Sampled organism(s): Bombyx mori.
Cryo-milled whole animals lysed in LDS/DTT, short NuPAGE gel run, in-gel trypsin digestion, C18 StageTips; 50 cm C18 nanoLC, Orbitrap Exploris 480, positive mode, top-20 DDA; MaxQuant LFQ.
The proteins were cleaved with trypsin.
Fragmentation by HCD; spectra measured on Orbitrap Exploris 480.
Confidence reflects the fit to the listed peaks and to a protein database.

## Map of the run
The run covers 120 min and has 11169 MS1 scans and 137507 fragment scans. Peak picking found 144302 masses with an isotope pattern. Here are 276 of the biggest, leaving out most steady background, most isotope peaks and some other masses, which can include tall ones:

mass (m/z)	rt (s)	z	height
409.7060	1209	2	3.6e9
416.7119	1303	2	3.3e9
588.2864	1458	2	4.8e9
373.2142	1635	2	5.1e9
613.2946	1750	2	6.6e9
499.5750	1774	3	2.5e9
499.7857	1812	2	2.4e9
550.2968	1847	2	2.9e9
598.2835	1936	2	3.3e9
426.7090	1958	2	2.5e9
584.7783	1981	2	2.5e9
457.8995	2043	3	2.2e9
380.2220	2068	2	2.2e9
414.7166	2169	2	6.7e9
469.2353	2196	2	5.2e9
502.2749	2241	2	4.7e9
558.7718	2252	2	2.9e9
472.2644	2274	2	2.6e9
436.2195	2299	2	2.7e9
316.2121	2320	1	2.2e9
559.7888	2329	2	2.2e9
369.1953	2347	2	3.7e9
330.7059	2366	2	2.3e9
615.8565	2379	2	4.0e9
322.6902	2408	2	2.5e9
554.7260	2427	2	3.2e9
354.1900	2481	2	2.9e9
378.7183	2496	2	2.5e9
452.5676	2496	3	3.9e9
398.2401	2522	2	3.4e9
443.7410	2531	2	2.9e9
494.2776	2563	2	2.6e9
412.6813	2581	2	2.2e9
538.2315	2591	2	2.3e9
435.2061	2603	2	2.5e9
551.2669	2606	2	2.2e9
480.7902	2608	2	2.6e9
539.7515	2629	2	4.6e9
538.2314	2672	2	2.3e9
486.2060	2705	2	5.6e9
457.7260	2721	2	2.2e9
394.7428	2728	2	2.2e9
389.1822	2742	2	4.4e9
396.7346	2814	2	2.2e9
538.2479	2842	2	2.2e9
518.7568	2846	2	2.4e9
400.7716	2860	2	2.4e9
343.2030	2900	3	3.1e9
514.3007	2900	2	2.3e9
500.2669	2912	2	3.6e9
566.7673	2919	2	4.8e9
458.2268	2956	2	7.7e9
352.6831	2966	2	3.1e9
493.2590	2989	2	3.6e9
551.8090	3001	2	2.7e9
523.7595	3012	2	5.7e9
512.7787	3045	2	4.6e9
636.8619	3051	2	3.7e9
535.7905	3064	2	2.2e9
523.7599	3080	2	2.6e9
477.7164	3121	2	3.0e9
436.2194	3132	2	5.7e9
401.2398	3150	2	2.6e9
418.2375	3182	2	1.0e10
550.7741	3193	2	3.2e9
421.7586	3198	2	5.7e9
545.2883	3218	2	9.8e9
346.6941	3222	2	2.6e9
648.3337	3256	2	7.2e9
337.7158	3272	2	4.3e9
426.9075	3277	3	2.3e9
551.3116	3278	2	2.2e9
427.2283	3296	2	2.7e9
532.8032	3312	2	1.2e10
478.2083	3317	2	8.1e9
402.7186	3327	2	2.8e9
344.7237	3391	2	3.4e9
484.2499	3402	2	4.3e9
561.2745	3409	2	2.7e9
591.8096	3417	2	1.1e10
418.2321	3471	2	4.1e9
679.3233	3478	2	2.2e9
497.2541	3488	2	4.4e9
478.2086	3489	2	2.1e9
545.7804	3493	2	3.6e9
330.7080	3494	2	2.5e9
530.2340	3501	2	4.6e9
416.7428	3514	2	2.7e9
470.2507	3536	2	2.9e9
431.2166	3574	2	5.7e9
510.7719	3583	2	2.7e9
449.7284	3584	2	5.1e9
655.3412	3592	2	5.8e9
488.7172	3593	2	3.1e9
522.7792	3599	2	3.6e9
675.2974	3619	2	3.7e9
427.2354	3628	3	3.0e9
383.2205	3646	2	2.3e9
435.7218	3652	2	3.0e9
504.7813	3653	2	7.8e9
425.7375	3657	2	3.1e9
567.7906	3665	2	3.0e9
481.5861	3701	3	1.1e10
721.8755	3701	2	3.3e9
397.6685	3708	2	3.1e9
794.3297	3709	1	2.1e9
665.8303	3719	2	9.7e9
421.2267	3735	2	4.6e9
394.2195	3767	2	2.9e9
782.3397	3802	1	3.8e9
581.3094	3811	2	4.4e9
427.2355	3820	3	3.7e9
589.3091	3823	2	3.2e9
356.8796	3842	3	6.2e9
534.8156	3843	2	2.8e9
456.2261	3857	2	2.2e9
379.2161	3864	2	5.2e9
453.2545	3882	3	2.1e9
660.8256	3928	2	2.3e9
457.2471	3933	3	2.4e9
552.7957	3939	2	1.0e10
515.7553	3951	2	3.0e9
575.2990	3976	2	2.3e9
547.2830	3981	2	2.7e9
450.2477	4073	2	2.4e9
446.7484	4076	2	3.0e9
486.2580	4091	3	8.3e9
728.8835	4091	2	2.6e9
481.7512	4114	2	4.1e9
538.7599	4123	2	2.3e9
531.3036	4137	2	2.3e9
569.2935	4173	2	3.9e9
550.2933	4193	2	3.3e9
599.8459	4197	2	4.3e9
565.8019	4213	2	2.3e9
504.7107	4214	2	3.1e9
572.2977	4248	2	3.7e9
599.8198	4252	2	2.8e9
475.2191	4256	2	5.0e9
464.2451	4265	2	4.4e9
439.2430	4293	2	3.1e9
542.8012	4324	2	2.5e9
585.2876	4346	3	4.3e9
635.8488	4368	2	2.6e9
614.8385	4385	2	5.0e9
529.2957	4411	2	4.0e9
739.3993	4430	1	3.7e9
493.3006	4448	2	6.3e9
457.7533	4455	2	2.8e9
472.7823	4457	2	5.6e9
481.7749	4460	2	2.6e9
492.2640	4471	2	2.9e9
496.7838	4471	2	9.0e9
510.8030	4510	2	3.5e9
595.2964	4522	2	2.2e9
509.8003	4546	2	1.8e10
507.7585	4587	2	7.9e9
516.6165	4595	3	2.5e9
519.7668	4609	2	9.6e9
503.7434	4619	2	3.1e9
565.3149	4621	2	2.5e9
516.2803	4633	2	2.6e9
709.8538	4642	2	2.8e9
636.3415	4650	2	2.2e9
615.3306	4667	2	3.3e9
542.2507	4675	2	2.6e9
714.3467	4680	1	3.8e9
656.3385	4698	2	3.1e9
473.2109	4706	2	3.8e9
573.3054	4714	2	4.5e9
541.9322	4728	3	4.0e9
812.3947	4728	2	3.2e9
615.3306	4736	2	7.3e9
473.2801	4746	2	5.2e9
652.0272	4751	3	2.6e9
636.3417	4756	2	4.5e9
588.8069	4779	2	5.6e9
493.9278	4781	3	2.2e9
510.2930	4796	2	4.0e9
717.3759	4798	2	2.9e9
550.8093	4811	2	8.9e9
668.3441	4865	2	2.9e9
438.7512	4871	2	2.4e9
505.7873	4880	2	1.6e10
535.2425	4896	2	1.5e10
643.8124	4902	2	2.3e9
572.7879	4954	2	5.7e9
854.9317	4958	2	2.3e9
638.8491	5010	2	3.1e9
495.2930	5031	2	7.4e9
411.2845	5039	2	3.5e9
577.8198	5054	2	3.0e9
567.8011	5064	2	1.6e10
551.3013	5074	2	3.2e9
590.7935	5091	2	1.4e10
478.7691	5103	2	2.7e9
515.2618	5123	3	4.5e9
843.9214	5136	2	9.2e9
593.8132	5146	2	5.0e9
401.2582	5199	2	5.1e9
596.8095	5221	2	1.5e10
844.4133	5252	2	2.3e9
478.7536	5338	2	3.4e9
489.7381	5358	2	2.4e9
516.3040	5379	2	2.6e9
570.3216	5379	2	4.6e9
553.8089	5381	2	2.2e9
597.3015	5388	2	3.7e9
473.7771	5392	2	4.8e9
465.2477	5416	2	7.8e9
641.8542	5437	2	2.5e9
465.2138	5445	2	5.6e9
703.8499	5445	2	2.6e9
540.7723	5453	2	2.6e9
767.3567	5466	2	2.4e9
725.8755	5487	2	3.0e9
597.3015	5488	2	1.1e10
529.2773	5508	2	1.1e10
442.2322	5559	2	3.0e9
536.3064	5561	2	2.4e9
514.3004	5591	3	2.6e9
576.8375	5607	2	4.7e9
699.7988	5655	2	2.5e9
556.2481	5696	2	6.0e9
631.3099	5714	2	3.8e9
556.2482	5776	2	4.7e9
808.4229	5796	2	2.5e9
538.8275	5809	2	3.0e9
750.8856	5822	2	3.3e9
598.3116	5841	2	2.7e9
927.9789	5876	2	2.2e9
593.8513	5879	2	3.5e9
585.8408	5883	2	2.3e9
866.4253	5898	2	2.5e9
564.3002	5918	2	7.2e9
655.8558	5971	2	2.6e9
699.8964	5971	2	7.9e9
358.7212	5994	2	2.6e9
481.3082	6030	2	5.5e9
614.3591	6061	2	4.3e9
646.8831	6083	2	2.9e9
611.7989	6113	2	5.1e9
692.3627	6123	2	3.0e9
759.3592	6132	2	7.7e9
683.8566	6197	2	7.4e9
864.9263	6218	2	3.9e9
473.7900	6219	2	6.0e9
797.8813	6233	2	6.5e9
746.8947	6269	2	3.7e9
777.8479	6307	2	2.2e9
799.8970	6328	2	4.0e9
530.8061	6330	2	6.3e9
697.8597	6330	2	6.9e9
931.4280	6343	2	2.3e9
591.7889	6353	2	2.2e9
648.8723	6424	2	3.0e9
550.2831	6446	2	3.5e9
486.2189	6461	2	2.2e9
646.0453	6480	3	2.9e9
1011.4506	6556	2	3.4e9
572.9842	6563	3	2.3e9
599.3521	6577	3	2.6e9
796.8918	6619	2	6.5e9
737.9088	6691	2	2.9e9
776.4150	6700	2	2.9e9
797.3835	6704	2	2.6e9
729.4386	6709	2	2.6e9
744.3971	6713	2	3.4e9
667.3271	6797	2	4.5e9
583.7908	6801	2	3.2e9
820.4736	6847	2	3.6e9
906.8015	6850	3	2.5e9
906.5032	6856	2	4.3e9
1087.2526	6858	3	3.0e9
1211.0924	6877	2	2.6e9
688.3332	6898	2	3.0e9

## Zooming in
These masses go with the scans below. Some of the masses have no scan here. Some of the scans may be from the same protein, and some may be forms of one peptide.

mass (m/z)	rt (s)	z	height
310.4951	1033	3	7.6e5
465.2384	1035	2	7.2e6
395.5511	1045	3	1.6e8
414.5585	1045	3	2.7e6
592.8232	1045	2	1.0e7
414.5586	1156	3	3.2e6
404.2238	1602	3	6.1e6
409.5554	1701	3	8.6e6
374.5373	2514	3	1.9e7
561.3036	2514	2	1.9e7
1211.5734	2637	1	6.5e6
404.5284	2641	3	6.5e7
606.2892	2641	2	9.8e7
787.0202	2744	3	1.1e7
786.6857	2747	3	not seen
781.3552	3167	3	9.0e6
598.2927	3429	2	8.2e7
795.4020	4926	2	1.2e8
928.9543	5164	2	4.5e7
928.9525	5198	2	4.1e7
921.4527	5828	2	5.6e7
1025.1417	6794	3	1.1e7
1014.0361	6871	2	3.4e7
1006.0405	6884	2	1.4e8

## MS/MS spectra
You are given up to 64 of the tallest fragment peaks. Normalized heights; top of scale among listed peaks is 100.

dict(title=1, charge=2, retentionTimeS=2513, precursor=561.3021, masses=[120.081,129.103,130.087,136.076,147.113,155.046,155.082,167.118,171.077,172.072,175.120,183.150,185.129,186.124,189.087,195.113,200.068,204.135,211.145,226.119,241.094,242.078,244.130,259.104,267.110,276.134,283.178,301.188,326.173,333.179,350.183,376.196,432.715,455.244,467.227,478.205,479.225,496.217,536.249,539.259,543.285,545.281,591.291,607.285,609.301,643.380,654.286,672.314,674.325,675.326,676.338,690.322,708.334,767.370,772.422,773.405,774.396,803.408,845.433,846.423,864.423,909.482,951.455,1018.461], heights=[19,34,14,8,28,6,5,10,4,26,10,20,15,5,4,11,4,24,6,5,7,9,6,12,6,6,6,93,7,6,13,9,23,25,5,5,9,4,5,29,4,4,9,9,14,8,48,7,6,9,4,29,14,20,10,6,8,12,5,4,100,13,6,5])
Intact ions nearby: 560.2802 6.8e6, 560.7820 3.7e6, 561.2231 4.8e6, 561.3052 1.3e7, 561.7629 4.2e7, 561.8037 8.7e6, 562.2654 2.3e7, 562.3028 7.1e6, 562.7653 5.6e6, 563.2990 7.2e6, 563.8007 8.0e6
Labelled peaks:
y1: 147.113
y2: 204.135
y3: 301.188
y7: 643.380
y8: 772.422
y9: 909.482
y9++: 455.244
b3: 350.183
b4: 479.225
b5: 536.249
b6: 607.285
b7: 708.334
y1-H2O: 129.103
y1-NH3: 130.087
y2-H2O: 186.124
y3-H2O: 283.178
b2-H2O: 195.113
b7-H2O: 690.322
b8-H2O: 803.408
a2: 185.129
Possible sequences:
1. (ac)-AVHEGATIPGK - 85%
2. something else - 15%

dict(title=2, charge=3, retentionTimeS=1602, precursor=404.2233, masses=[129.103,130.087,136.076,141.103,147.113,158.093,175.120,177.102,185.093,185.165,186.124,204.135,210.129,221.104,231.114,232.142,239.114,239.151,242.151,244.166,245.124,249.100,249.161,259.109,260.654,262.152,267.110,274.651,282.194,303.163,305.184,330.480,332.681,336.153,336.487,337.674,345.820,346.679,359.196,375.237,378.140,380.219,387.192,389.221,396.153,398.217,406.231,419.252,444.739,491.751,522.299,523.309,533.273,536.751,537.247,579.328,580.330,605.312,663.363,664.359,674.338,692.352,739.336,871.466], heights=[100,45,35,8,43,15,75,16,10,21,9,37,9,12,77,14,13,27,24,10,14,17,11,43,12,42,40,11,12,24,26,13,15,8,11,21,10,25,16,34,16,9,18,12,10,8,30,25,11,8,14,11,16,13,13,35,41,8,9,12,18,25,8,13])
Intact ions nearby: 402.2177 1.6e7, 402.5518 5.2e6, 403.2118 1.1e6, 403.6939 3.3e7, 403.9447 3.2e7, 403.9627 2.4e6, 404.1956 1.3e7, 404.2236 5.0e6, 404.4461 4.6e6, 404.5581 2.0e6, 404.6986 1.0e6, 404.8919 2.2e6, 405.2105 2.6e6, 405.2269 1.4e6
Labelled peaks:
y1: 147.113
y2: 204.135
y3: 305.184
y4: 406.231
y7: 663.363
b2: 282.194
b3: 419.252
b3++: 210.129
b4++: 274.651
b5: 605.312
b5++: 303.163
b6: 692.352
b6++: 346.679
y1-H2O: 129.103
y1-NH3: 130.087
y2-H2O: 186.124
b6-H2O: 674.338
b6-H2O++: 337.674
b8-H2O++: 444.739
a6: 664.359
parent-H2O+++: 398.217
int. GSLT: 359.196
int. EGSL: 387.192
Possible sequences:
1. (+26)-VRHEGSLTTGK - 80%
2. something else - 20%

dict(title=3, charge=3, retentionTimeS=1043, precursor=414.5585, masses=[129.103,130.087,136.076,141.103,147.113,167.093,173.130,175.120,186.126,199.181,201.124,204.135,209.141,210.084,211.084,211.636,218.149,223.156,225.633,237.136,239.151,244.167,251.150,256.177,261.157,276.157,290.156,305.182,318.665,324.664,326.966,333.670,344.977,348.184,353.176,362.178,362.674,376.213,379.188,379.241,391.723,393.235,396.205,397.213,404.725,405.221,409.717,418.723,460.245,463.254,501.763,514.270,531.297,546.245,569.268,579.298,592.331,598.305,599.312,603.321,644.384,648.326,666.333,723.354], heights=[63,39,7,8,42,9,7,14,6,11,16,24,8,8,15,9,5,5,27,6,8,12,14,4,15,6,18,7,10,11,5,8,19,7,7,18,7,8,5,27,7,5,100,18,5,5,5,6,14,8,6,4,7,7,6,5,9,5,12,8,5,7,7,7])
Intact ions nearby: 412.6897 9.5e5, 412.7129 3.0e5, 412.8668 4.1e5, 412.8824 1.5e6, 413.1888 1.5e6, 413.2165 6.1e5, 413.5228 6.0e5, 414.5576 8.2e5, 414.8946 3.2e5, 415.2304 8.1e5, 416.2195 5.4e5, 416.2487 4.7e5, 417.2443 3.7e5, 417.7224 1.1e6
Labelled peaks:
y1: 147.113
y2: 204.135
y3: 305.182
b2: 256.177
b3++: 225.633
b4: 579.298
b4++: 290.156
b5++: 318.665
b6: 723.354
b6++: 362.178
b7++: 418.723
y1-H2O: 129.103
y1-NH3: 130.087
y2-H2O: 186.126
b2-NH3: 239.151
b6-H2O++: 353.176
b7-H2O++: 409.717
b8-H2O++: 460.245
Possible sequences:
1. VRH(cam)EGSLTTGK - 50%
2. VRHE(cam)GSLTTGK - 20%
3. something else - 30%

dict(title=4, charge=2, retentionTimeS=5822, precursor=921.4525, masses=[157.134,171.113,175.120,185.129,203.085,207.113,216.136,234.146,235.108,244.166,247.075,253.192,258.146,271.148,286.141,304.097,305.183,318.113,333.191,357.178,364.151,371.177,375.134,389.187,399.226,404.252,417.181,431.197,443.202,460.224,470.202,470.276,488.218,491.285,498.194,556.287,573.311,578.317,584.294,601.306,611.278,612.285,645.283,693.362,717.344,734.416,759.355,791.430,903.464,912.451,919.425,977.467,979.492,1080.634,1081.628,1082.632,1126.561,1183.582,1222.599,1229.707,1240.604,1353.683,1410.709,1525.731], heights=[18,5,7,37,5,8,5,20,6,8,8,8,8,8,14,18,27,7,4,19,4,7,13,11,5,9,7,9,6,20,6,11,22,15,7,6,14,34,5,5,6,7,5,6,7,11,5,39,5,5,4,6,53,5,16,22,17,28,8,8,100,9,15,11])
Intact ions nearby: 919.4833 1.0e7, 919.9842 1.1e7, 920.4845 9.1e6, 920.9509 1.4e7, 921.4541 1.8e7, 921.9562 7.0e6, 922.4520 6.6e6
Labelled peaks:
y2: 234.146
y3: 305.183
y4: 404.252
y5: 491.285
y6: 578.317
y9: 791.430
y11: 979.492
y12: 1126.561
y13: 1183.582
y14: 1240.604
y15: 1353.683
y16: 1410.709
y17: 1525.731
b2: 185.129
b4: 431.197
b5: 488.218
b6: 601.306
y2-H2O: 216.136
y14-H2O: 1222.599
a2: 157.134
a5: 460.224
a6: 573.311
int. GI: 171.113
int. AM: 203.085
int. MD: 247.075
int. SVA: 258.146
int. DGI: 286.141
int. MDG: 304.097
int. AMD: 318.113
int. AMDG: 375.134
int. MDGI: 417.181
Possible sequences:
1. IAMDGIGGFGMGGVSSVASK isolated at M+1 - 99%

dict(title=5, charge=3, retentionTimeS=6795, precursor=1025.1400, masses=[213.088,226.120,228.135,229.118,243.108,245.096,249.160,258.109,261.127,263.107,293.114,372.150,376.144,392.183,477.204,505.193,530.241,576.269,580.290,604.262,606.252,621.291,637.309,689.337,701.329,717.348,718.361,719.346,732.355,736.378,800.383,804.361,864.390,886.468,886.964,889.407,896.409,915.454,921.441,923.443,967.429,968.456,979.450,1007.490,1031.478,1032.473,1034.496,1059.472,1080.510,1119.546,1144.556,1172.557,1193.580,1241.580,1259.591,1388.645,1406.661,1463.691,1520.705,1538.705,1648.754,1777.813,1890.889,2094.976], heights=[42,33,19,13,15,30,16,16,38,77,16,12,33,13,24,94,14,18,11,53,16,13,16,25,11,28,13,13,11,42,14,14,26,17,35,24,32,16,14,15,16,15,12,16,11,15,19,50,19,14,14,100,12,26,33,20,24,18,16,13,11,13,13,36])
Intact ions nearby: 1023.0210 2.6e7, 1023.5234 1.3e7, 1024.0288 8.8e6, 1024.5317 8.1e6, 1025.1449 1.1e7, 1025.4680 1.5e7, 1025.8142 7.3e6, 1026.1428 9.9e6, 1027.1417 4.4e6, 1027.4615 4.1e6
Labelled peaks:
y2: 263.107
y8: 979.450
b2: 228.135
b5: 580.290
b6: 637.309
b7: 736.378
b8: 896.409
b9: 1059.472
b9++: 530.241
b10: 1172.557
b11: 1259.591
b12: 1406.661
b13: 1463.691
b14: 1520.705
b15: 1648.754
b16: 1777.813
b16++: 889.407
b17: 1890.889
b19: 2094.976
y2-H2O: 245.096
y7-H2O: 864.390
y8-CH4SO: 915.454
y10-CH4SO: 1119.546
b7-H2O: 718.361
b7-NH3: 719.346
b11-H2O: 1241.580
b11-H2O++: 621.291
b12-H2O: 1388.645
a9: 1031.478
a10: 1144.556
int. PD: 213.088
int. EV: 229.118
int. GGQ: 243.108
int. QE: 258.109
int. LM(ox): 261.127
int. YE: 293.114
int. GGQE: 372.150
int. YEV: 392.183
int. PDYE: 505.193
int. PDYEV: 604.262
int. PDYEVL: 717.348
Possible sequences:
1. VQQSHGVC(cam)YISFGGQELGFPDYEVLM(ox)P - 99%

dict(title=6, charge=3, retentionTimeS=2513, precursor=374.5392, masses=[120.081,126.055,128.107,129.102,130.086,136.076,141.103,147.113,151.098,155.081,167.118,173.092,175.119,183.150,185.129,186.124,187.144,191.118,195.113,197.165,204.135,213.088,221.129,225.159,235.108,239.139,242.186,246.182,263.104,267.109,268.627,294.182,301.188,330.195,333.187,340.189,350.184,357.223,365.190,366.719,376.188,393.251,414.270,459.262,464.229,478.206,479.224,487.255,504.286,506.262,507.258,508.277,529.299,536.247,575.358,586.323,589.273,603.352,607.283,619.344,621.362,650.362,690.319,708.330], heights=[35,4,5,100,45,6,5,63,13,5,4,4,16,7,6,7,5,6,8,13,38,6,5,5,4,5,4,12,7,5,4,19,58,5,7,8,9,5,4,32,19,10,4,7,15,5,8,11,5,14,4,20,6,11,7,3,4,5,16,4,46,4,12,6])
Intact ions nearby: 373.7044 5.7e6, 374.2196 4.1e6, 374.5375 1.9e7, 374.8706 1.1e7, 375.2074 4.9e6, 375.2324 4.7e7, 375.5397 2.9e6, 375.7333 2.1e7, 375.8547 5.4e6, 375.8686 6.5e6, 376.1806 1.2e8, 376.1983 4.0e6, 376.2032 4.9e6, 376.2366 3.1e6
Same neutral mass as scan 1, in a different charge state and at about the same time. The peaks in common include scan 1's b3, b4, b5, b6, b7, y1, y2 and y3.
Labelled peaks:
y1: 147.113
y2: 204.135
y3: 301.188
y3++: 151.098
y4: 414.270
b3: 350.184
b4: 479.224
b5: 536.247
b5++: 268.627
b6: 607.283
b7: 708.330
y1-H2O: 129.102
y1-NH3: 130.086
y2-H2O: 186.124
b2-H2O: 195.113
b6-H2O: 589.273
b7-H2O: 690.319
a2: 185.129
Possible sequences:
1. (ac)-AVHEGATIPGK - 85%
2. something else - 15%

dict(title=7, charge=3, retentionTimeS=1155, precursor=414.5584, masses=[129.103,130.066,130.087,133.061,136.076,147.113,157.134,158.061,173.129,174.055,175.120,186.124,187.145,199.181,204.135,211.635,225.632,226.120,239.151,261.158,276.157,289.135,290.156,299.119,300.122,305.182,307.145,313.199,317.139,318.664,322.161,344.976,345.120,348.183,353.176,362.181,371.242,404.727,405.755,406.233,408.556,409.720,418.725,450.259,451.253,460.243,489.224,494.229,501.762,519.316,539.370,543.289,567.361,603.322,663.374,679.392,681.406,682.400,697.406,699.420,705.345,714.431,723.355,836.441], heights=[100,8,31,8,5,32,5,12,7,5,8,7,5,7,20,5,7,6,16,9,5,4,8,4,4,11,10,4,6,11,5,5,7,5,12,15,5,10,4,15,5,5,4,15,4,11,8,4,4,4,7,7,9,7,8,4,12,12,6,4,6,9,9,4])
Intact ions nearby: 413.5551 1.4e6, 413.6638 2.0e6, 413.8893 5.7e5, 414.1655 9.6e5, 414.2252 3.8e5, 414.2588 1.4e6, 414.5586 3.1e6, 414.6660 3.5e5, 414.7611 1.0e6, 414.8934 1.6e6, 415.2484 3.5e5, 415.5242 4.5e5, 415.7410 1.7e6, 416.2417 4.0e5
Labelled peaks:
y1: 147.113
y2: 204.135
y3: 305.182
y4: 406.233
y5: 519.316
y7: 663.374
y10++: 543.289
b2: 313.199
b3: 450.259
b3++: 225.632
b4++: 290.156
b5++: 318.664
b6: 723.355
b6++: 362.181
b7: 836.441
b7++: 418.725
y1-NH3: 130.087
y2-H2O: 186.124
b6-H2O: 705.345
b6-H2O++: 353.176
b7-H2O++: 409.720
b8-H2O++: 460.243
a1: 129.103
parent-H2O+++: 408.556
Possible sequences:
1. (cam)-VRHEGSLTTGK - 85%
2. something else - 15%

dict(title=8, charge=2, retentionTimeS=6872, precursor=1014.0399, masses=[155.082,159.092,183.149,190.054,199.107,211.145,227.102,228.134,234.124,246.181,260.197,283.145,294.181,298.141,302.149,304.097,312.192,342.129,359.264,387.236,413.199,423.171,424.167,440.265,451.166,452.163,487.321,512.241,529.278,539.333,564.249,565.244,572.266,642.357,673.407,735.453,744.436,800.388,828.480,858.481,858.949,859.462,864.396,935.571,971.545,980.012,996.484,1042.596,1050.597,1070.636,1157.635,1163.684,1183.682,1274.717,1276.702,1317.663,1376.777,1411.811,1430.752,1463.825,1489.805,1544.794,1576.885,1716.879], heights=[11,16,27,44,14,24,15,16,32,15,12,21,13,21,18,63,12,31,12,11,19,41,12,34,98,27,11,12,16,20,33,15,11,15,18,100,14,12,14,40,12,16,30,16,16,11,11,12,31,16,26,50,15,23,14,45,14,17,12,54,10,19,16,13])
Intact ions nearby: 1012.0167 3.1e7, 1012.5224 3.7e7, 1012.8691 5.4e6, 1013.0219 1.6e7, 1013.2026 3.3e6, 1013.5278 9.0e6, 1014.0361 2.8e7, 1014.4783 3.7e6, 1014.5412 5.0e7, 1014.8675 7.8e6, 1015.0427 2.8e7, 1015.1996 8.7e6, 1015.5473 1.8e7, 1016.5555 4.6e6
Labelled peaks:
y2: 246.181
y4: 440.265
y5: 539.333
y7: 735.453
y9: 935.571
y10: 1050.597
y11: 1163.684
y13: 1376.777
y14: 1463.825
b1: 190.054
b2: 304.097
b3: 451.166
b4: 564.249
b7: 864.396
a3: 423.171
int. IP-CO: 183.149
int. IP: 211.145
Possible sequences:
1. (ac)-M(ox)NFISNVLDSIPVVGHVK - 99%

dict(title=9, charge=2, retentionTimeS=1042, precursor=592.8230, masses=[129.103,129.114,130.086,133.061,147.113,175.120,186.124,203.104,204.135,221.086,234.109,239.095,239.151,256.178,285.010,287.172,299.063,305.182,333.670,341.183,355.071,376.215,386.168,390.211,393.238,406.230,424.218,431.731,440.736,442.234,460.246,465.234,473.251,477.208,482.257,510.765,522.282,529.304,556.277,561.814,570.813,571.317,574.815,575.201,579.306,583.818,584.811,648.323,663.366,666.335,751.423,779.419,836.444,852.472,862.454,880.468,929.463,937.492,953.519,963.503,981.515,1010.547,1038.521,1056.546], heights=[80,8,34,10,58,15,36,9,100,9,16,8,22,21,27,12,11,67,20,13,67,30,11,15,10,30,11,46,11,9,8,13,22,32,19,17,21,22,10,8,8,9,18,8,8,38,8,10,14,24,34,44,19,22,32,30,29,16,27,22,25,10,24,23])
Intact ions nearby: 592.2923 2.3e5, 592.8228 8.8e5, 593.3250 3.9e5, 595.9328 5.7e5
Against scan 7, this peptide measures about 57.02 Da lighter. Recurring here: scan 7's y1, y2, y3, y4 and y7. Shifted by that mass, divided by the ion's charge: that scan's b2 to 256.178, b3 to 393.238, b6 to 666.335, b6++ to 333.670, b7 to 779.419.
Labelled peaks:
y1: 147.113
y2: 204.135
y3: 305.182
y4: 406.230
y7: 663.366
y9: 929.463
y9++: 465.234
b2: 256.178
b3: 393.238
b4: 522.282
b5: 579.306
b6: 666.335
b6++: 333.670
b7: 779.419
b7++: 390.211
b8: 880.468
b8++: 440.736
b9: 981.515
b10: 1038.521
y1-H2O: 129.103
y1-NH3: 130.086
y2-H2O: 186.124
y3-H2O: 287.172
b2-NH3: 239.151
b3-NH3: 376.215
b6-H2O: 648.323
b8-H2O: 862.454
b8-H2O++: 431.731
b9-H2O: 963.503
b9-H2O++: 482.257
b10-H2O++: 510.765
a7: 751.423
a8: 852.472
a9: 953.519
parent-H2O++: 583.818
int. TT: 203.104
immonium R: 129.114
Possible sequences:
1. VRHEGSLTTGK - 99%

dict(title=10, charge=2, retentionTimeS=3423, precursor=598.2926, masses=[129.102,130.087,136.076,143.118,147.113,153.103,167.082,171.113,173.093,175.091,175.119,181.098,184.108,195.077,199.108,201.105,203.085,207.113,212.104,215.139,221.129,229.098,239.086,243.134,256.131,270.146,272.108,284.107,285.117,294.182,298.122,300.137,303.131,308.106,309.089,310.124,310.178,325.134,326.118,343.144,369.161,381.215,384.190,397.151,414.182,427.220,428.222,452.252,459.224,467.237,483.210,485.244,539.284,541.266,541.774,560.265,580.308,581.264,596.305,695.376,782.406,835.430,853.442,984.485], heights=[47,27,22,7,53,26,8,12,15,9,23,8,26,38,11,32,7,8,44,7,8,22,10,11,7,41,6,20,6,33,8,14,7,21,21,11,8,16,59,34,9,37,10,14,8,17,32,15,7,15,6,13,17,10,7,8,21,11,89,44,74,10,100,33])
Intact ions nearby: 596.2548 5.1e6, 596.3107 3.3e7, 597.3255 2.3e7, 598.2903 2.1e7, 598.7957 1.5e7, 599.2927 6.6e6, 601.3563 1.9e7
Labelled peaks:
y1: 147.113
y2: 294.182
y3: 381.215
y4: 452.252
y5: 539.284
y6: 596.305
y7: 695.376
y8: 782.406
y9: 853.442
y10: 984.485
b2: 212.104
b3: 343.144
b4: 414.182
y1-H2O: 129.102
y1-NH3: 130.087
y9-H2O: 835.430
b2-NH3: 195.077
b3-H2O: 325.134
b3-NH3: 326.118
b4-NH3: 397.151
a2: 184.108
int. MA-CO: 175.091
int. MA: 203.085
int. PMA: 300.137
int. GSAS: 303.131
Possible sequences:
1. NPMASVGSASFK - 99%

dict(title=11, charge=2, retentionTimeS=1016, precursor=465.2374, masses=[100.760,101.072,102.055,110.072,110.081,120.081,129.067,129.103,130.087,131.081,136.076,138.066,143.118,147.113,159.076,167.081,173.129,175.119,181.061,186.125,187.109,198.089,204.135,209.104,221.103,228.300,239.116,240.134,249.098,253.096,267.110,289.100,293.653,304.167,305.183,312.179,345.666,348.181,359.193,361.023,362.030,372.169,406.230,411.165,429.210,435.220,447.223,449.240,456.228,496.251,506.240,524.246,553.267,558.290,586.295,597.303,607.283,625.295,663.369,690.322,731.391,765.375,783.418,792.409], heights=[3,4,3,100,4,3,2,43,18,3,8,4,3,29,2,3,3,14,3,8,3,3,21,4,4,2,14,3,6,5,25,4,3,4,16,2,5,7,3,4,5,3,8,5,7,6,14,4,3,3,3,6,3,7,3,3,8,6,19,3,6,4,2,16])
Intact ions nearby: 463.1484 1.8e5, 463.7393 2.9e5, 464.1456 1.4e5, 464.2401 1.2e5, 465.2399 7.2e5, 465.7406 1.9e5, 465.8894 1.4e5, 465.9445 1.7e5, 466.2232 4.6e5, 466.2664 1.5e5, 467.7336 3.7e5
Against scan 9, this peptide measures about 255.17 Da lighter. Recurring here: that scan's y1, y2, y3, y4 and y7. Moved by the same mass: that scan's b4 to 267.110 (b2 here), b6 to 411.165 (b4 here), b7 to 524.246 (b5 here), b8 to 625.295 (b6 here).
Labelled peaks:
y1: 147.113
y2: 204.135
y3: 305.183
y4: 406.230
y7: 663.369
y8: 792.409
b2: 267.110
b4: 411.165
b5: 524.246
b6: 625.295
y1-H2O: 129.103
y1-NH3: 130.087
y2-H2O: 186.125
y2-NH3: 187.109
b2-H2O: 249.098
b5-H2O: 506.240
b6-H2O: 607.283
a2: 239.116
a5: 496.251
a6: 597.303
parent-H2O++: 456.228
int. TG-CO: 131.081
int. TG: 159.076
int. GSLT: 359.193
immonium E: 102.055
immonium H: 110.072
Possible sequences:
1. HEGSLTTGK - 99%

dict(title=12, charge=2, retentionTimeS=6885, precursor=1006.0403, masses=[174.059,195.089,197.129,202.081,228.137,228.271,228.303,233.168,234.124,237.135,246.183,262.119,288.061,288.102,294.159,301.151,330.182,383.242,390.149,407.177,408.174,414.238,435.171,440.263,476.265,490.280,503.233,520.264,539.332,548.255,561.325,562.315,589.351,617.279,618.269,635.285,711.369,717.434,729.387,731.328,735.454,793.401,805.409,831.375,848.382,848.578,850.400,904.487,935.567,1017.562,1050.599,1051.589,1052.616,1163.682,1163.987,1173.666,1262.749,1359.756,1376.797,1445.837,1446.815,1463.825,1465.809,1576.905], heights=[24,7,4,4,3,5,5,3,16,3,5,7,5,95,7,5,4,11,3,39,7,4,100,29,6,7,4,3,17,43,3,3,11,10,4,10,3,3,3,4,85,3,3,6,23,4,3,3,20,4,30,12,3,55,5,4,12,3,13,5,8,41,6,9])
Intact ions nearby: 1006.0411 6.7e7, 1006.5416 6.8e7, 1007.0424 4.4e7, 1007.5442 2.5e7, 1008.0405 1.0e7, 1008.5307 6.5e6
Against scan 8, the neutral mass is about 16.00 Da lighter. Recurring here: scan 8's y4, y5, y7, y9, y10, y11, y13 and y14. Moved by the same mass: that scan's b1 to 174.059, b2 to 288.102, b3 to 435.171, b4 to 548.255.
Labelled peaks:
y2: 246.183
y3: 383.242
y4: 440.263
y5: 539.332
y7: 735.454
y9: 935.567
y10: 1050.599
y11: 1163.682
y12: 1262.749
y13: 1376.797
y14: 1463.825
y15: 1576.905
b1: 174.059
b2: 288.102
b3: 435.171
b4: 548.255
b5: 635.285
y13-NH3: 1359.756
b5-H2O: 617.279
b7-NH3: 831.375
a3: 407.177
a4: 520.264
int. GH: 195.089
int. PV: 197.129
int. SN: 202.081
int. NF-CO: 234.124
int. HV: 237.135
int. NF: 262.119
int. VGH: 294.159
int. SNV: 301.151
int. ISNV: 414.238
int. PVVGH: 490.280
int. PVVGHV: 589.351
Possible sequences:
1. (ac)-MNFISNVLDSIPVVGHVK - 99%

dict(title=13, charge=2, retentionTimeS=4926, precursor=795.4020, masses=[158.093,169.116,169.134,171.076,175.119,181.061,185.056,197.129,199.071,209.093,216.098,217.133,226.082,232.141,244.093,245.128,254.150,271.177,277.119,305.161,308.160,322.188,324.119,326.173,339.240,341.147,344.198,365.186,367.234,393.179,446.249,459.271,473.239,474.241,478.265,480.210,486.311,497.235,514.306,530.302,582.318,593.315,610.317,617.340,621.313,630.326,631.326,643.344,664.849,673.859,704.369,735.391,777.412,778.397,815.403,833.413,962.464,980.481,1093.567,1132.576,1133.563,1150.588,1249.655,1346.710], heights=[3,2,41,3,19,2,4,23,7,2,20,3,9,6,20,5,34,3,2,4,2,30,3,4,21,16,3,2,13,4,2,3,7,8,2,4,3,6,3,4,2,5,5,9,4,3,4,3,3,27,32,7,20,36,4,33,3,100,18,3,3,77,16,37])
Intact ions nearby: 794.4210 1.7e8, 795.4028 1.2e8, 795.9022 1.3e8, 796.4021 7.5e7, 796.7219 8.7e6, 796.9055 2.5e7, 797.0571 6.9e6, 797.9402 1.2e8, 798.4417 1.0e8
Labelled peaks:
y1: 175.119
y2: 232.141
y4: 459.271
y5: 530.302
y6: 617.340
y7: 704.369
y8: 833.413
y9: 980.481
y10: 1093.567
y11: 1150.588
y12: 1249.655
y13: 1346.710
y13++: 673.859
b2: 244.093
b3: 341.147
b5: 497.235
b6: 610.317
y1-NH3: 158.093
y8-H2O: 815.403
y9-H2O: 962.464
y11-H2O: 1132.576
y11-NH3: 1133.563
y13-H2O++: 664.849
b2-H2O: 226.082
b3-NH3: 324.119
b5-NH3: 480.210
a2: 216.098
int. PV-CO: 169.134
int. PV: 197.129
int. PVG: 254.150
int. FE: 277.119
int. EPV-H2O: 308.160
int. EPV: 326.173
int. PVGI: 367.234
int. PVGIF: 514.306
int. PVGIFE: 643.344
Possible sequences:
1. NEPVGIFESSANIGR - 99%

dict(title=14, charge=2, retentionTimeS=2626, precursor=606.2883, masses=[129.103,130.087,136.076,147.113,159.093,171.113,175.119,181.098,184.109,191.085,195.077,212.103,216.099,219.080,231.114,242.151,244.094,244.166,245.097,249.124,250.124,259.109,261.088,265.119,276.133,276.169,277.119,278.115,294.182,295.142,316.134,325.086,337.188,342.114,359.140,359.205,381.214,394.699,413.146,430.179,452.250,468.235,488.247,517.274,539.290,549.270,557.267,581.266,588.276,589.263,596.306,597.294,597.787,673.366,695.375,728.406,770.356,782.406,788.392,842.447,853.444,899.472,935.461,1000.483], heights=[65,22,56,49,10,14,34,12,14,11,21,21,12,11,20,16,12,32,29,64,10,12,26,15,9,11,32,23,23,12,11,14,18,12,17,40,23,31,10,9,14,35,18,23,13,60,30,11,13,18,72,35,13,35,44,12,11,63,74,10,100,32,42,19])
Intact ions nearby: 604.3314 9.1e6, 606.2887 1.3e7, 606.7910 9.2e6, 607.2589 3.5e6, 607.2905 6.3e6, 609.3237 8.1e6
Against scan 10, this peptide measures about 15.99 Da heavier. Shared peaks include that scan's y2, y3, y4, y5, y6, y7, y8 and y9. Shifted by that mass: that scan's b3 to 359.140, b4 to 430.179, y10 to 1000.483.
Labelled peaks:
y1: 147.113
y2: 294.182
y3: 381.214
y4: 452.250
y5: 539.290
y6: 596.306
y7: 695.375
y8: 782.406
y9: 853.444
y10: 1000.483
y11++: 549.270
b2: 212.103
b3: 359.140
b4: 430.179
y1-H2O: 129.103
y1-NH3: 130.087
y11-CH4SO++: 517.274
b2-NH3: 195.077
b3-CH4SO: 295.142
b3-NH3: 342.114
b4-NH3: 413.146
a2: 184.109
int. GSA: 216.099
int. PM(ox)A: 316.134
Possible sequences:
1. NPM(ox)ASVGSASFK - 99%

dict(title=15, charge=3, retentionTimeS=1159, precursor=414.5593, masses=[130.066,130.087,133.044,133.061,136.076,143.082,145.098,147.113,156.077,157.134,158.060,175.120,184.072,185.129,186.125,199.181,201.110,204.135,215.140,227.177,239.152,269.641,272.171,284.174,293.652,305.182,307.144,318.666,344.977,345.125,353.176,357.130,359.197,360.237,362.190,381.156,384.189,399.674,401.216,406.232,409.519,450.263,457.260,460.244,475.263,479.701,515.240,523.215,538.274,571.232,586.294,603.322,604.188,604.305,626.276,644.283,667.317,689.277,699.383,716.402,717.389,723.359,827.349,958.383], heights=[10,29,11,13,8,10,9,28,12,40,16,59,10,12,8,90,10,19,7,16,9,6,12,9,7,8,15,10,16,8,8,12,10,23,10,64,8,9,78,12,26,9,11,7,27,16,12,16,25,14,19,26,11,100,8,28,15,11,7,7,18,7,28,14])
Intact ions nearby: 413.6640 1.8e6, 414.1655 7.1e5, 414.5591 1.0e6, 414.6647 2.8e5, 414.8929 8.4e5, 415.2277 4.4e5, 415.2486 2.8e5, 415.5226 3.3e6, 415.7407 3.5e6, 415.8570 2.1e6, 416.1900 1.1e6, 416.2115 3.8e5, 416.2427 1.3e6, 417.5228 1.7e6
Labelled peaks:
y1: 147.113
y2: 204.135
y3: 305.182
y4: 406.232
b3: 450.263
b5++: 318.666
b6: 723.359
y1-NH3: 130.087
y2-H2O: 186.125
b2-NH3: 239.152
b6-H2O++: 353.176
b8-H2O++: 460.244
Possible sequences:
1. VRH(cam)EGSLTTGK - 40%
2. something else - 60%

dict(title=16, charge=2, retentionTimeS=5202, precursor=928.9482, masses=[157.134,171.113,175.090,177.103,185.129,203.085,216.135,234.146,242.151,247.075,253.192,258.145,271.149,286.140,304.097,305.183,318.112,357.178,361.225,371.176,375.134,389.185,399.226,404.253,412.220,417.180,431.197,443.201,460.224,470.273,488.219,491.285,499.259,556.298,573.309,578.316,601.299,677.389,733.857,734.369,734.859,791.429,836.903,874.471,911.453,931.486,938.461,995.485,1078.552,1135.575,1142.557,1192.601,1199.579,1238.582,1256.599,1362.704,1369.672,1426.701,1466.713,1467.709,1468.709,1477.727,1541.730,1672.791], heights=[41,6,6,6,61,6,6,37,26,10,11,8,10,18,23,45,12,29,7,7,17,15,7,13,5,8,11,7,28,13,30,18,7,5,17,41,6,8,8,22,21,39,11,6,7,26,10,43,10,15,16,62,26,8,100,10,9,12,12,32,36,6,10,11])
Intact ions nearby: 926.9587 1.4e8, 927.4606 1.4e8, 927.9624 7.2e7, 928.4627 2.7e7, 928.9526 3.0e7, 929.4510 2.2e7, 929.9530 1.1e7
Labelled peaks:
y2: 234.146
y3: 305.183
y4: 404.253
y5: 491.285
y6: 578.316
y7: 677.389
y9: 791.429
y10: 938.461
y11: 995.485
y12: 1142.557
y13: 1199.579
y14: 1256.599
y15: 1369.672
y16: 1426.701
y17: 1541.730
y18: 1672.791
b2: 185.129
b4: 431.197
b5: 488.219
b6: 601.299
y2-H2O: 216.135
y10-CH4SO: 874.471
y11-CH4SO: 931.486
y12-CH4SO: 1078.552
y13-CH4SO: 1135.575
y14-CH4SO: 1192.601
y14-H2O: 1238.582
y16-CH4SO: 1362.704
y17-CH4SO: 1477.727
a2: 157.134
a5: 460.224
a6: 573.309
int. GI: 171.113
int. AM-CO: 175.090
int. AM: 203.085
int. MD: 247.075
int. SVA: 258.145
int. DGI: 286.140
int. MDG: 304.097
int. AMD: 318.112
int. AMDG: 375.134
int. MDGI: 417.180
Possible sequences:
1. IAMDGIGGFGM(ox)GGVSSVASK - 99%

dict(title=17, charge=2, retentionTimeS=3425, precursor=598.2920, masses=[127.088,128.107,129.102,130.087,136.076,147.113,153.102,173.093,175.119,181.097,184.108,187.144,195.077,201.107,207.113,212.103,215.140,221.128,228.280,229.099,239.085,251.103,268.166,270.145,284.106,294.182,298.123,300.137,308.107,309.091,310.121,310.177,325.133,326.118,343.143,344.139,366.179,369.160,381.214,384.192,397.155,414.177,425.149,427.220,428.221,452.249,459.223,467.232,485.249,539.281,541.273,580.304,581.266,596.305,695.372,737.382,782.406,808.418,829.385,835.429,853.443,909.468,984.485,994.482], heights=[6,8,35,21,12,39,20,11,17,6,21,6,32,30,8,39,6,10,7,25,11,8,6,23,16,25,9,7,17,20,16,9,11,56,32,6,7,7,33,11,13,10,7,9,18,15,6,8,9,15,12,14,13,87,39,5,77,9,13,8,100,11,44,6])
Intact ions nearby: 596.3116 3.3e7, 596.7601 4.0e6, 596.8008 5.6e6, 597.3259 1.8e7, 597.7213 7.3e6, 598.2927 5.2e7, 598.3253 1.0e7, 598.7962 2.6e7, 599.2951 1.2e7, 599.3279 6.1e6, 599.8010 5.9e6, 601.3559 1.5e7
The same precursor as scan 10 and at about the same time. Shared peaks include that scan's y3, y4, y5, y6, y7, y8, y9 and y10.
Labelled peaks:
y1: 147.113
y2: 294.182
y3: 381.214
y4: 452.249
y5: 539.281
y6: 596.305
y7: 695.372
y8: 782.406
y9: 853.443
y9++: 427.220
y10: 984.485
y11++: 541.273
b2: 212.103
b3: 343.143
b4: 414.177
y1-H2O: 129.102
y1-NH3: 130.087
y9-H2O: 835.429
b2-NH3: 195.077
b3-H2O: 325.133
b3-NH3: 326.118
b4-NH3: 397.155
a2: 184.108
int. PM-CO: 201.107
int. PM: 229.099
int. PMA: 300.137
Possible sequences:
1. NPMASVGSASFK - 99%

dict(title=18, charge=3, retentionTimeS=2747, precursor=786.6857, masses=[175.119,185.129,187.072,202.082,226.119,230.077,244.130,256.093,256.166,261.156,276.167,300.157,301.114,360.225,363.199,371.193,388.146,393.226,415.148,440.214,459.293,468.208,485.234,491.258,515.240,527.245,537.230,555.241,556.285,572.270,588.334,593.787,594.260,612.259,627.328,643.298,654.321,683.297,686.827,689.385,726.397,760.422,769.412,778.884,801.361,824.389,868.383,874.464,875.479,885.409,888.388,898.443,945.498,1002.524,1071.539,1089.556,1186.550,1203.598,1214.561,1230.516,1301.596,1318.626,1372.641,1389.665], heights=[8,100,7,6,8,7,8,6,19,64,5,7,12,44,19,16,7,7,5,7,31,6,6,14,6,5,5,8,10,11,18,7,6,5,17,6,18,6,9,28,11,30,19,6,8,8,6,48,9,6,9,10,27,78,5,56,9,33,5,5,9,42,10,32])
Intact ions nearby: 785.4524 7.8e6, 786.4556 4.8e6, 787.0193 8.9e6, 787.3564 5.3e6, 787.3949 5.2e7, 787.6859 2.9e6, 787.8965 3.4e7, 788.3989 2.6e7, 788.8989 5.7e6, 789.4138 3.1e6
Labelled peaks:
y1: 175.119
y2: 276.167
y3: 363.199
y4: 491.258
y5: 654.321
y6: 801.361
y7: 888.388
y11: 1230.516
b3: 256.166
b4: 393.226
b5: 556.285
b6: 627.328
b7: 726.397
b9: 898.443
y7-CH4SO: 824.389
Possible sequences:
1. GVVHYAVGDTEGGNNSM(ox)YQSTR - 99%
Likely co-fragmented peptide: ALADNSGANATEVVNK (2+, m/z 787.40): b2 185.129, y2 261.156, y3 360.225, b4 371.193, y4 459.293, b5 485.234, b6 572.270, y5 588.334, y6 689.385, y7 760.422, y8 874.464, b10 885.409, y9 945.498, y10 1002.524, y11 1089.556, y12 1203.598, b13 1214.561, y13 1318.626, y14 1389.665

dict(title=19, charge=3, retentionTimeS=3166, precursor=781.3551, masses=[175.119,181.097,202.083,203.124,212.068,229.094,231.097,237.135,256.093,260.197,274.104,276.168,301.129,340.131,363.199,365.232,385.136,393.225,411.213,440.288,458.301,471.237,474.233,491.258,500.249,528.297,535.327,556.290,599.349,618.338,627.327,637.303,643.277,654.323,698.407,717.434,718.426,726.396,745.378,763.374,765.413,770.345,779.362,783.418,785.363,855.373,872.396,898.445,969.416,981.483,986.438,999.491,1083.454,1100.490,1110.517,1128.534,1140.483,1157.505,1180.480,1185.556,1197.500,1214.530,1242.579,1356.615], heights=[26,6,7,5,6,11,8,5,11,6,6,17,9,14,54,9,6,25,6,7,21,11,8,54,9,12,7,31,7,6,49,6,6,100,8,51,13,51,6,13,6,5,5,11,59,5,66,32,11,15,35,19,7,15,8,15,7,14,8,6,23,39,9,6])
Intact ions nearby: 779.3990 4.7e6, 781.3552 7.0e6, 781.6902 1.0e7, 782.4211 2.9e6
Against scan 18, the neutral mass is about 15.99 Da lighter. The peaks in common include scan 18's b6, b7, b9, y1, y2, y3, y4 and y5. Moved by the same mass: scan 18's y6 to 785.363, y7 to 872.396, y11 to 1214.530.
Labelled peaks:
y1: 175.119
y2: 276.168
y3: 363.199
y4: 491.258
y5: 654.323
y6: 785.363
y7: 872.396
y8: 986.438
y9: 1100.490
y10: 1157.505
y11: 1214.530
b4: 393.225
b5: 556.290
b6: 627.327
b7: 726.396
b8: 783.418
b9: 898.445
b10: 999.491
b10++: 500.249
b11: 1128.534
b12: 1185.556
b13: 1242.579
b14: 1356.615
y4-NH3: 474.233
y7-NH3: 855.373
y8-NH3: 969.416
y9-NH3: 1083.454
y10-NH3: 1140.483
y11-NH3: 1197.500
b8-H2O: 765.413
b10-H2O: 981.483
b11-H2O: 1110.517
b16-H2O++: 770.345
a4: 365.232
a5: 528.297
int. NS: 202.083
int. NN: 229.094
int. TE: 231.097
int. VH: 237.135
int. GDT-H2O: 256.093
int. GDT: 274.104
int. HY: 301.129
int. VHYA: 471.237
Possible sequences:
1. GVVHYAVGDTEGGNNSMYQSTR - 99%

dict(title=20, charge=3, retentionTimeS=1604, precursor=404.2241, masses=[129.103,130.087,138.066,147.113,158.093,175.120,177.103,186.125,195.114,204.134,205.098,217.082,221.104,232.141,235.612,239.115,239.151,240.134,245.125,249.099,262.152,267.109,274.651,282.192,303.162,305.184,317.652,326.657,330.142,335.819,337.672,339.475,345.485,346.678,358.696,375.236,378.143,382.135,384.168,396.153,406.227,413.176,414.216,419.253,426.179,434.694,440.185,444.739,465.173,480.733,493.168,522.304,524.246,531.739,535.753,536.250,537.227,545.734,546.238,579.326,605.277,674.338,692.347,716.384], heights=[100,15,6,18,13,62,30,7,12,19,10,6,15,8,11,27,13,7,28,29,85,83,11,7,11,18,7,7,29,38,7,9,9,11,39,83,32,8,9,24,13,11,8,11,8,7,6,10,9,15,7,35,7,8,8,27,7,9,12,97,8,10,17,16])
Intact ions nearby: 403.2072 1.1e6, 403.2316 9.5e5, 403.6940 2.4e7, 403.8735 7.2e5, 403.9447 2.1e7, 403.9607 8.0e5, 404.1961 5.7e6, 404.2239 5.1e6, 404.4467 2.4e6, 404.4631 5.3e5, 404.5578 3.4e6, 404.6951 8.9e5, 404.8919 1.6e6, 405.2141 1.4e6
Labelled peaks: none made
Possible sequences: no reliable match

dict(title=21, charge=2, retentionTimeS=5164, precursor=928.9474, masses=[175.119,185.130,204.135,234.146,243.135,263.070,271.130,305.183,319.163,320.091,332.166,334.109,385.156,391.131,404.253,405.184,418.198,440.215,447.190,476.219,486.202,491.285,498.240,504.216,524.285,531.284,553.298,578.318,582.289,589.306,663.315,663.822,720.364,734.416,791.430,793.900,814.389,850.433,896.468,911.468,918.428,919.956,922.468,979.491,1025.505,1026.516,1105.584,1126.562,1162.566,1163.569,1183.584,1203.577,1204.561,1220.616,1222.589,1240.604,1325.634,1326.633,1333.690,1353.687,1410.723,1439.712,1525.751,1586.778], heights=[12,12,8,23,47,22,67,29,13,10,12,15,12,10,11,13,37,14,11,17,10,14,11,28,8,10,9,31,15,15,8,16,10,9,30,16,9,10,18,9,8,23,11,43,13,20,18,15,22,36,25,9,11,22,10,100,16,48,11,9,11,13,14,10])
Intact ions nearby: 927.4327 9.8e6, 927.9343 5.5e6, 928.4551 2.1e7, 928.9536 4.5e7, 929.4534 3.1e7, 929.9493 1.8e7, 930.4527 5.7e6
The same precursor as scan 16. A modification may sit on another residue here, which would move the fragments between the two sites. The peaks in common include that scan's b2, y2, y3, y4, y5, y6 and y9.
Labelled peaks:
y2: 234.146
y3: 305.183
y4: 404.253
y5: 491.285
y6: 578.318
y8: 734.416
y9: 791.430
y10: 922.468
y11: 979.491
y12: 1126.562
y13: 1183.584
y14: 1240.604
y15: 1353.687
y16: 1410.723
y17: 1525.751
b2: 185.130
b3: 332.166
b4: 447.190
b5: 504.216
y14-H2O: 1222.589
b5-CH4SO: 440.215
b5-H2O: 486.202
b6-CH4SO: 553.298
a5: 476.219
parent-H2O++: 919.956
int. M(ox)DG: 320.091
int. AM(ox)D: 334.109
int. AM(ox)DG: 391.131
Possible sequences:
1. IAM(ox)DGIGGFGMGGVSSVASK - 99%

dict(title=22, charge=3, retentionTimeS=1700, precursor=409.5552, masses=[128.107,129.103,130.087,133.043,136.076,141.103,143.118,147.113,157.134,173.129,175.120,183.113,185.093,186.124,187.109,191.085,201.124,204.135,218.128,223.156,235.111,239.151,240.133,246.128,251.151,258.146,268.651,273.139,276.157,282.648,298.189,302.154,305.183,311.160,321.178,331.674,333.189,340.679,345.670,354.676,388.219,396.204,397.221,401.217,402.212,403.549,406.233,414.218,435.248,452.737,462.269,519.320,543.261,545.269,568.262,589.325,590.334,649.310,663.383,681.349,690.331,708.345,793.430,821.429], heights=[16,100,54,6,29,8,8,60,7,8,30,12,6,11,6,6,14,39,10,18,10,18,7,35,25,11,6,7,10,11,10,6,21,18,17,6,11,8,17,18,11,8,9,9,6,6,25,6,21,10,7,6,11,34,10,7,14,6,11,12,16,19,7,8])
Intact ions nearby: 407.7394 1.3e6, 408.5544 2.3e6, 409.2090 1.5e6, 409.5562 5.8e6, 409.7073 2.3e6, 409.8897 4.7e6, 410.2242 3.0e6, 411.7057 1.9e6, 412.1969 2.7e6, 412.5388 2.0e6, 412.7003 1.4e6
Against scan 7, the neutral mass is about 15.01 Da lighter. Recurring here: scan 7's y1, y2, y3, y4 and y5. Shifted by that mass, divided by the ion's charge: scan 7's b2 to 298.189, b3 to 435.248, b3++ to 218.128, b4++ to 282.648, b5++ to 311.160.
Labelled peaks:
y1: 147.113
y2: 204.135
y3: 305.183
y4: 406.233
y5: 519.320
b2: 298.189
b3: 435.248
b3++: 218.128
b4++: 282.648
b5++: 311.160
b6: 708.345
b6++: 354.676
b7: 821.429
y1-H2O: 129.103
y1-NH3: 130.087
y2-H2O: 186.124
y2-NH3: 187.109
y4-H2O: 388.219
y6-NH3: 589.325
b5-H2O++: 302.154
b6-H2O: 690.331
b6-H2O++: 345.670
b7-H2O++: 402.212
b8-H2O++: 452.737
a7: 793.430
parent-H2O+++: 403.549
int. SL-CO: 173.129
int. SL-H2O: 183.113
int. SL: 201.124
int. GSL: 258.146
Possible sequences:
1. (ac)-VRHEGSLTTGK - 90%

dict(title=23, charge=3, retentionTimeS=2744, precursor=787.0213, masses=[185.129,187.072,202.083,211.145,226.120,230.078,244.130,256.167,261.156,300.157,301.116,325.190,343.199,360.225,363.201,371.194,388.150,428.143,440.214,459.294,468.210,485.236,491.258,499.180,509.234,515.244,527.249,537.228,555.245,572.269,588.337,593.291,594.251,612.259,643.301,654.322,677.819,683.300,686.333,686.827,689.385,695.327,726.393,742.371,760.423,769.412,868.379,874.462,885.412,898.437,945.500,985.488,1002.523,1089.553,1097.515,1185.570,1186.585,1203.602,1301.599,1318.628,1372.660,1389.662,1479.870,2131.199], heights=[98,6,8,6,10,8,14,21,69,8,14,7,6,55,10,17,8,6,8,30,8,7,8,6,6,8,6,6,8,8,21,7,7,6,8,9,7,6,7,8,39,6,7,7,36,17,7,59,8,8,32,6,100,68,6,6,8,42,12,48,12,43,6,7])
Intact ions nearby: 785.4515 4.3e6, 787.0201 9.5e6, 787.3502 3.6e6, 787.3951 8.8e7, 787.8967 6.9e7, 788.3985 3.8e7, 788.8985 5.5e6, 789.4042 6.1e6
Labelled peaks:
y3: 363.201
y4: 491.258
y5: 654.322
b3: 256.167
b7: 726.393
b9: 898.437
b12: 1185.570
b12++: 593.291
Possible sequences:
1. GVVHYAVGDTEGGNNSM(ox)YQSTR isolated at M+1 - 80%
2. something else - 20%

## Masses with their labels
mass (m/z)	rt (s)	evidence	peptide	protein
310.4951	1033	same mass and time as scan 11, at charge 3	HEGSLTTGK	Farnesoic acid O-methyl transferase domain-containing protein (A0A8R2ALF6)
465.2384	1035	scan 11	HEGSLTTGK	Farnesoic acid O-methyl transferase domain-containing protein (A0A8R2ALF6)
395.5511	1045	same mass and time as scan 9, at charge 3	VRHEGSLTTGK	Farnesoic acid O-methyl transferase domain-containing protein (A0A8R2ALF6)
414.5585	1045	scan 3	VRH(cam)EGSLTTGK (only a guess)	Farnesoic acid O-methyl transferase domain-containing protein (A0A8R2ALF6), if the peptide is right
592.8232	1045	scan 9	VRHEGSLTTGK	Farnesoic acid O-methyl transferase domain-containing protein (A0A8R2ALF6)
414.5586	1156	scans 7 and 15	(cam)-VRHEGSLTTGK	Farnesoic acid O-methyl transferase domain-containing protein (A0A8R2ALF6)
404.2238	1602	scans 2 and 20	(+26)-VRHEGSLTTGK (uncertain)	Farnesoic acid O-methyl transferase domain-containing protein (A0A8R2ALF6), if the peptide is right
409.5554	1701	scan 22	(ac)-VRHEGSLTTGK	Farnesoic acid O-methyl transferase domain-containing protein (A0A8R2ALF6)
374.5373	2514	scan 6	(ac)-AVHEGATIPGK	Farnesoic acid O-methyl transferase domain-containing protein (A0A8R2ALF6)
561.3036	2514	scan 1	(ac)-AVHEGATIPGK	Farnesoic acid O-methyl transferase domain-containing protein (A0A8R2ALF6)
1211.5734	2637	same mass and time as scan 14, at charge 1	NPM(ox)ASVGSASFK	Uncharacterized protein (A0A8R2M4P8)
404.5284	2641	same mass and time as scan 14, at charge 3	NPM(ox)ASVGSASFK	Uncharacterized protein (A0A8R2M4P8)
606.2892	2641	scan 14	NPM(ox)ASVGSASFK	Uncharacterized protein (A0A8R2M4P8)
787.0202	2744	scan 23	GVVHYAVGDTEGGNNSM(ox)YQSTR isolated at M+1 (uncertain)	Uncharacterized protein (A0A8R2M4P8), if the peptide is right
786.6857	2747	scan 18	GVVHYAVGDTEGGNNSM(ox)YQSTR	Uncharacterized protein (A0A8R2M4P8)
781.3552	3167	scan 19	GVVHYAVGDTEGGNNSMYQSTR	Uncharacterized protein (A0A8R2M4P8)
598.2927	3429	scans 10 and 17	NPMASVGSASFK	Uncharacterized protein (A0A8R2M4P8)
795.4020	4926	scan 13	NEPVGIFESSANIGR	Uncharacterized protein (A0A8R2M4P8)
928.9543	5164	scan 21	IAM(ox)DGIGGFGMGGVSSVASK	Uncharacterized protein (A0A8R2M4P8)
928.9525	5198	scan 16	IAMDGIGGFGM(ox)GGVSSVASK	Uncharacterized protein (A0A8R2M4P8)
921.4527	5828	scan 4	IAMDGIGGFGMGGVSSVASK isolated at M+1	Uncharacterized protein (A0A8R2M4P8)
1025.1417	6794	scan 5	VQQSHGVC(cam)YISFGGQELGFPDYEVLM(ox)P	Farnesoic acid O-methyl transferase domain-containing protein (A0A8R2ALF6)
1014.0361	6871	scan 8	(ac)-M(ox)NFISNVLDSIPVVGHVK	Uncharacterized protein (A0A8R2M4P8)
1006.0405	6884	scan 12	(ac)-MNFISNVLDSIPVVGHVK	Uncharacterized protein (A0A8R2M4P8)

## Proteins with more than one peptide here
- Scans 1, 5, 6, 7, 9, 11 and 22: 4 peptides of Farnesoic acid O-methyl transferase domain-containing protein (A0A8R2ALF6). These scans cover residues 350-360 and 421-458 of its 458 residues. Scans 2, 3 and 15 may belong here too.
- Scans 4, 8, 10, 12, 13, 14, 16, 17, 18, 19 and 21: 5 peptides of Uncharacterized protein (A0A8R2M4P8). These scans cover residues 1-40, 79-93 and 100-131 of its 533 residues. Scan 23 may belong here too.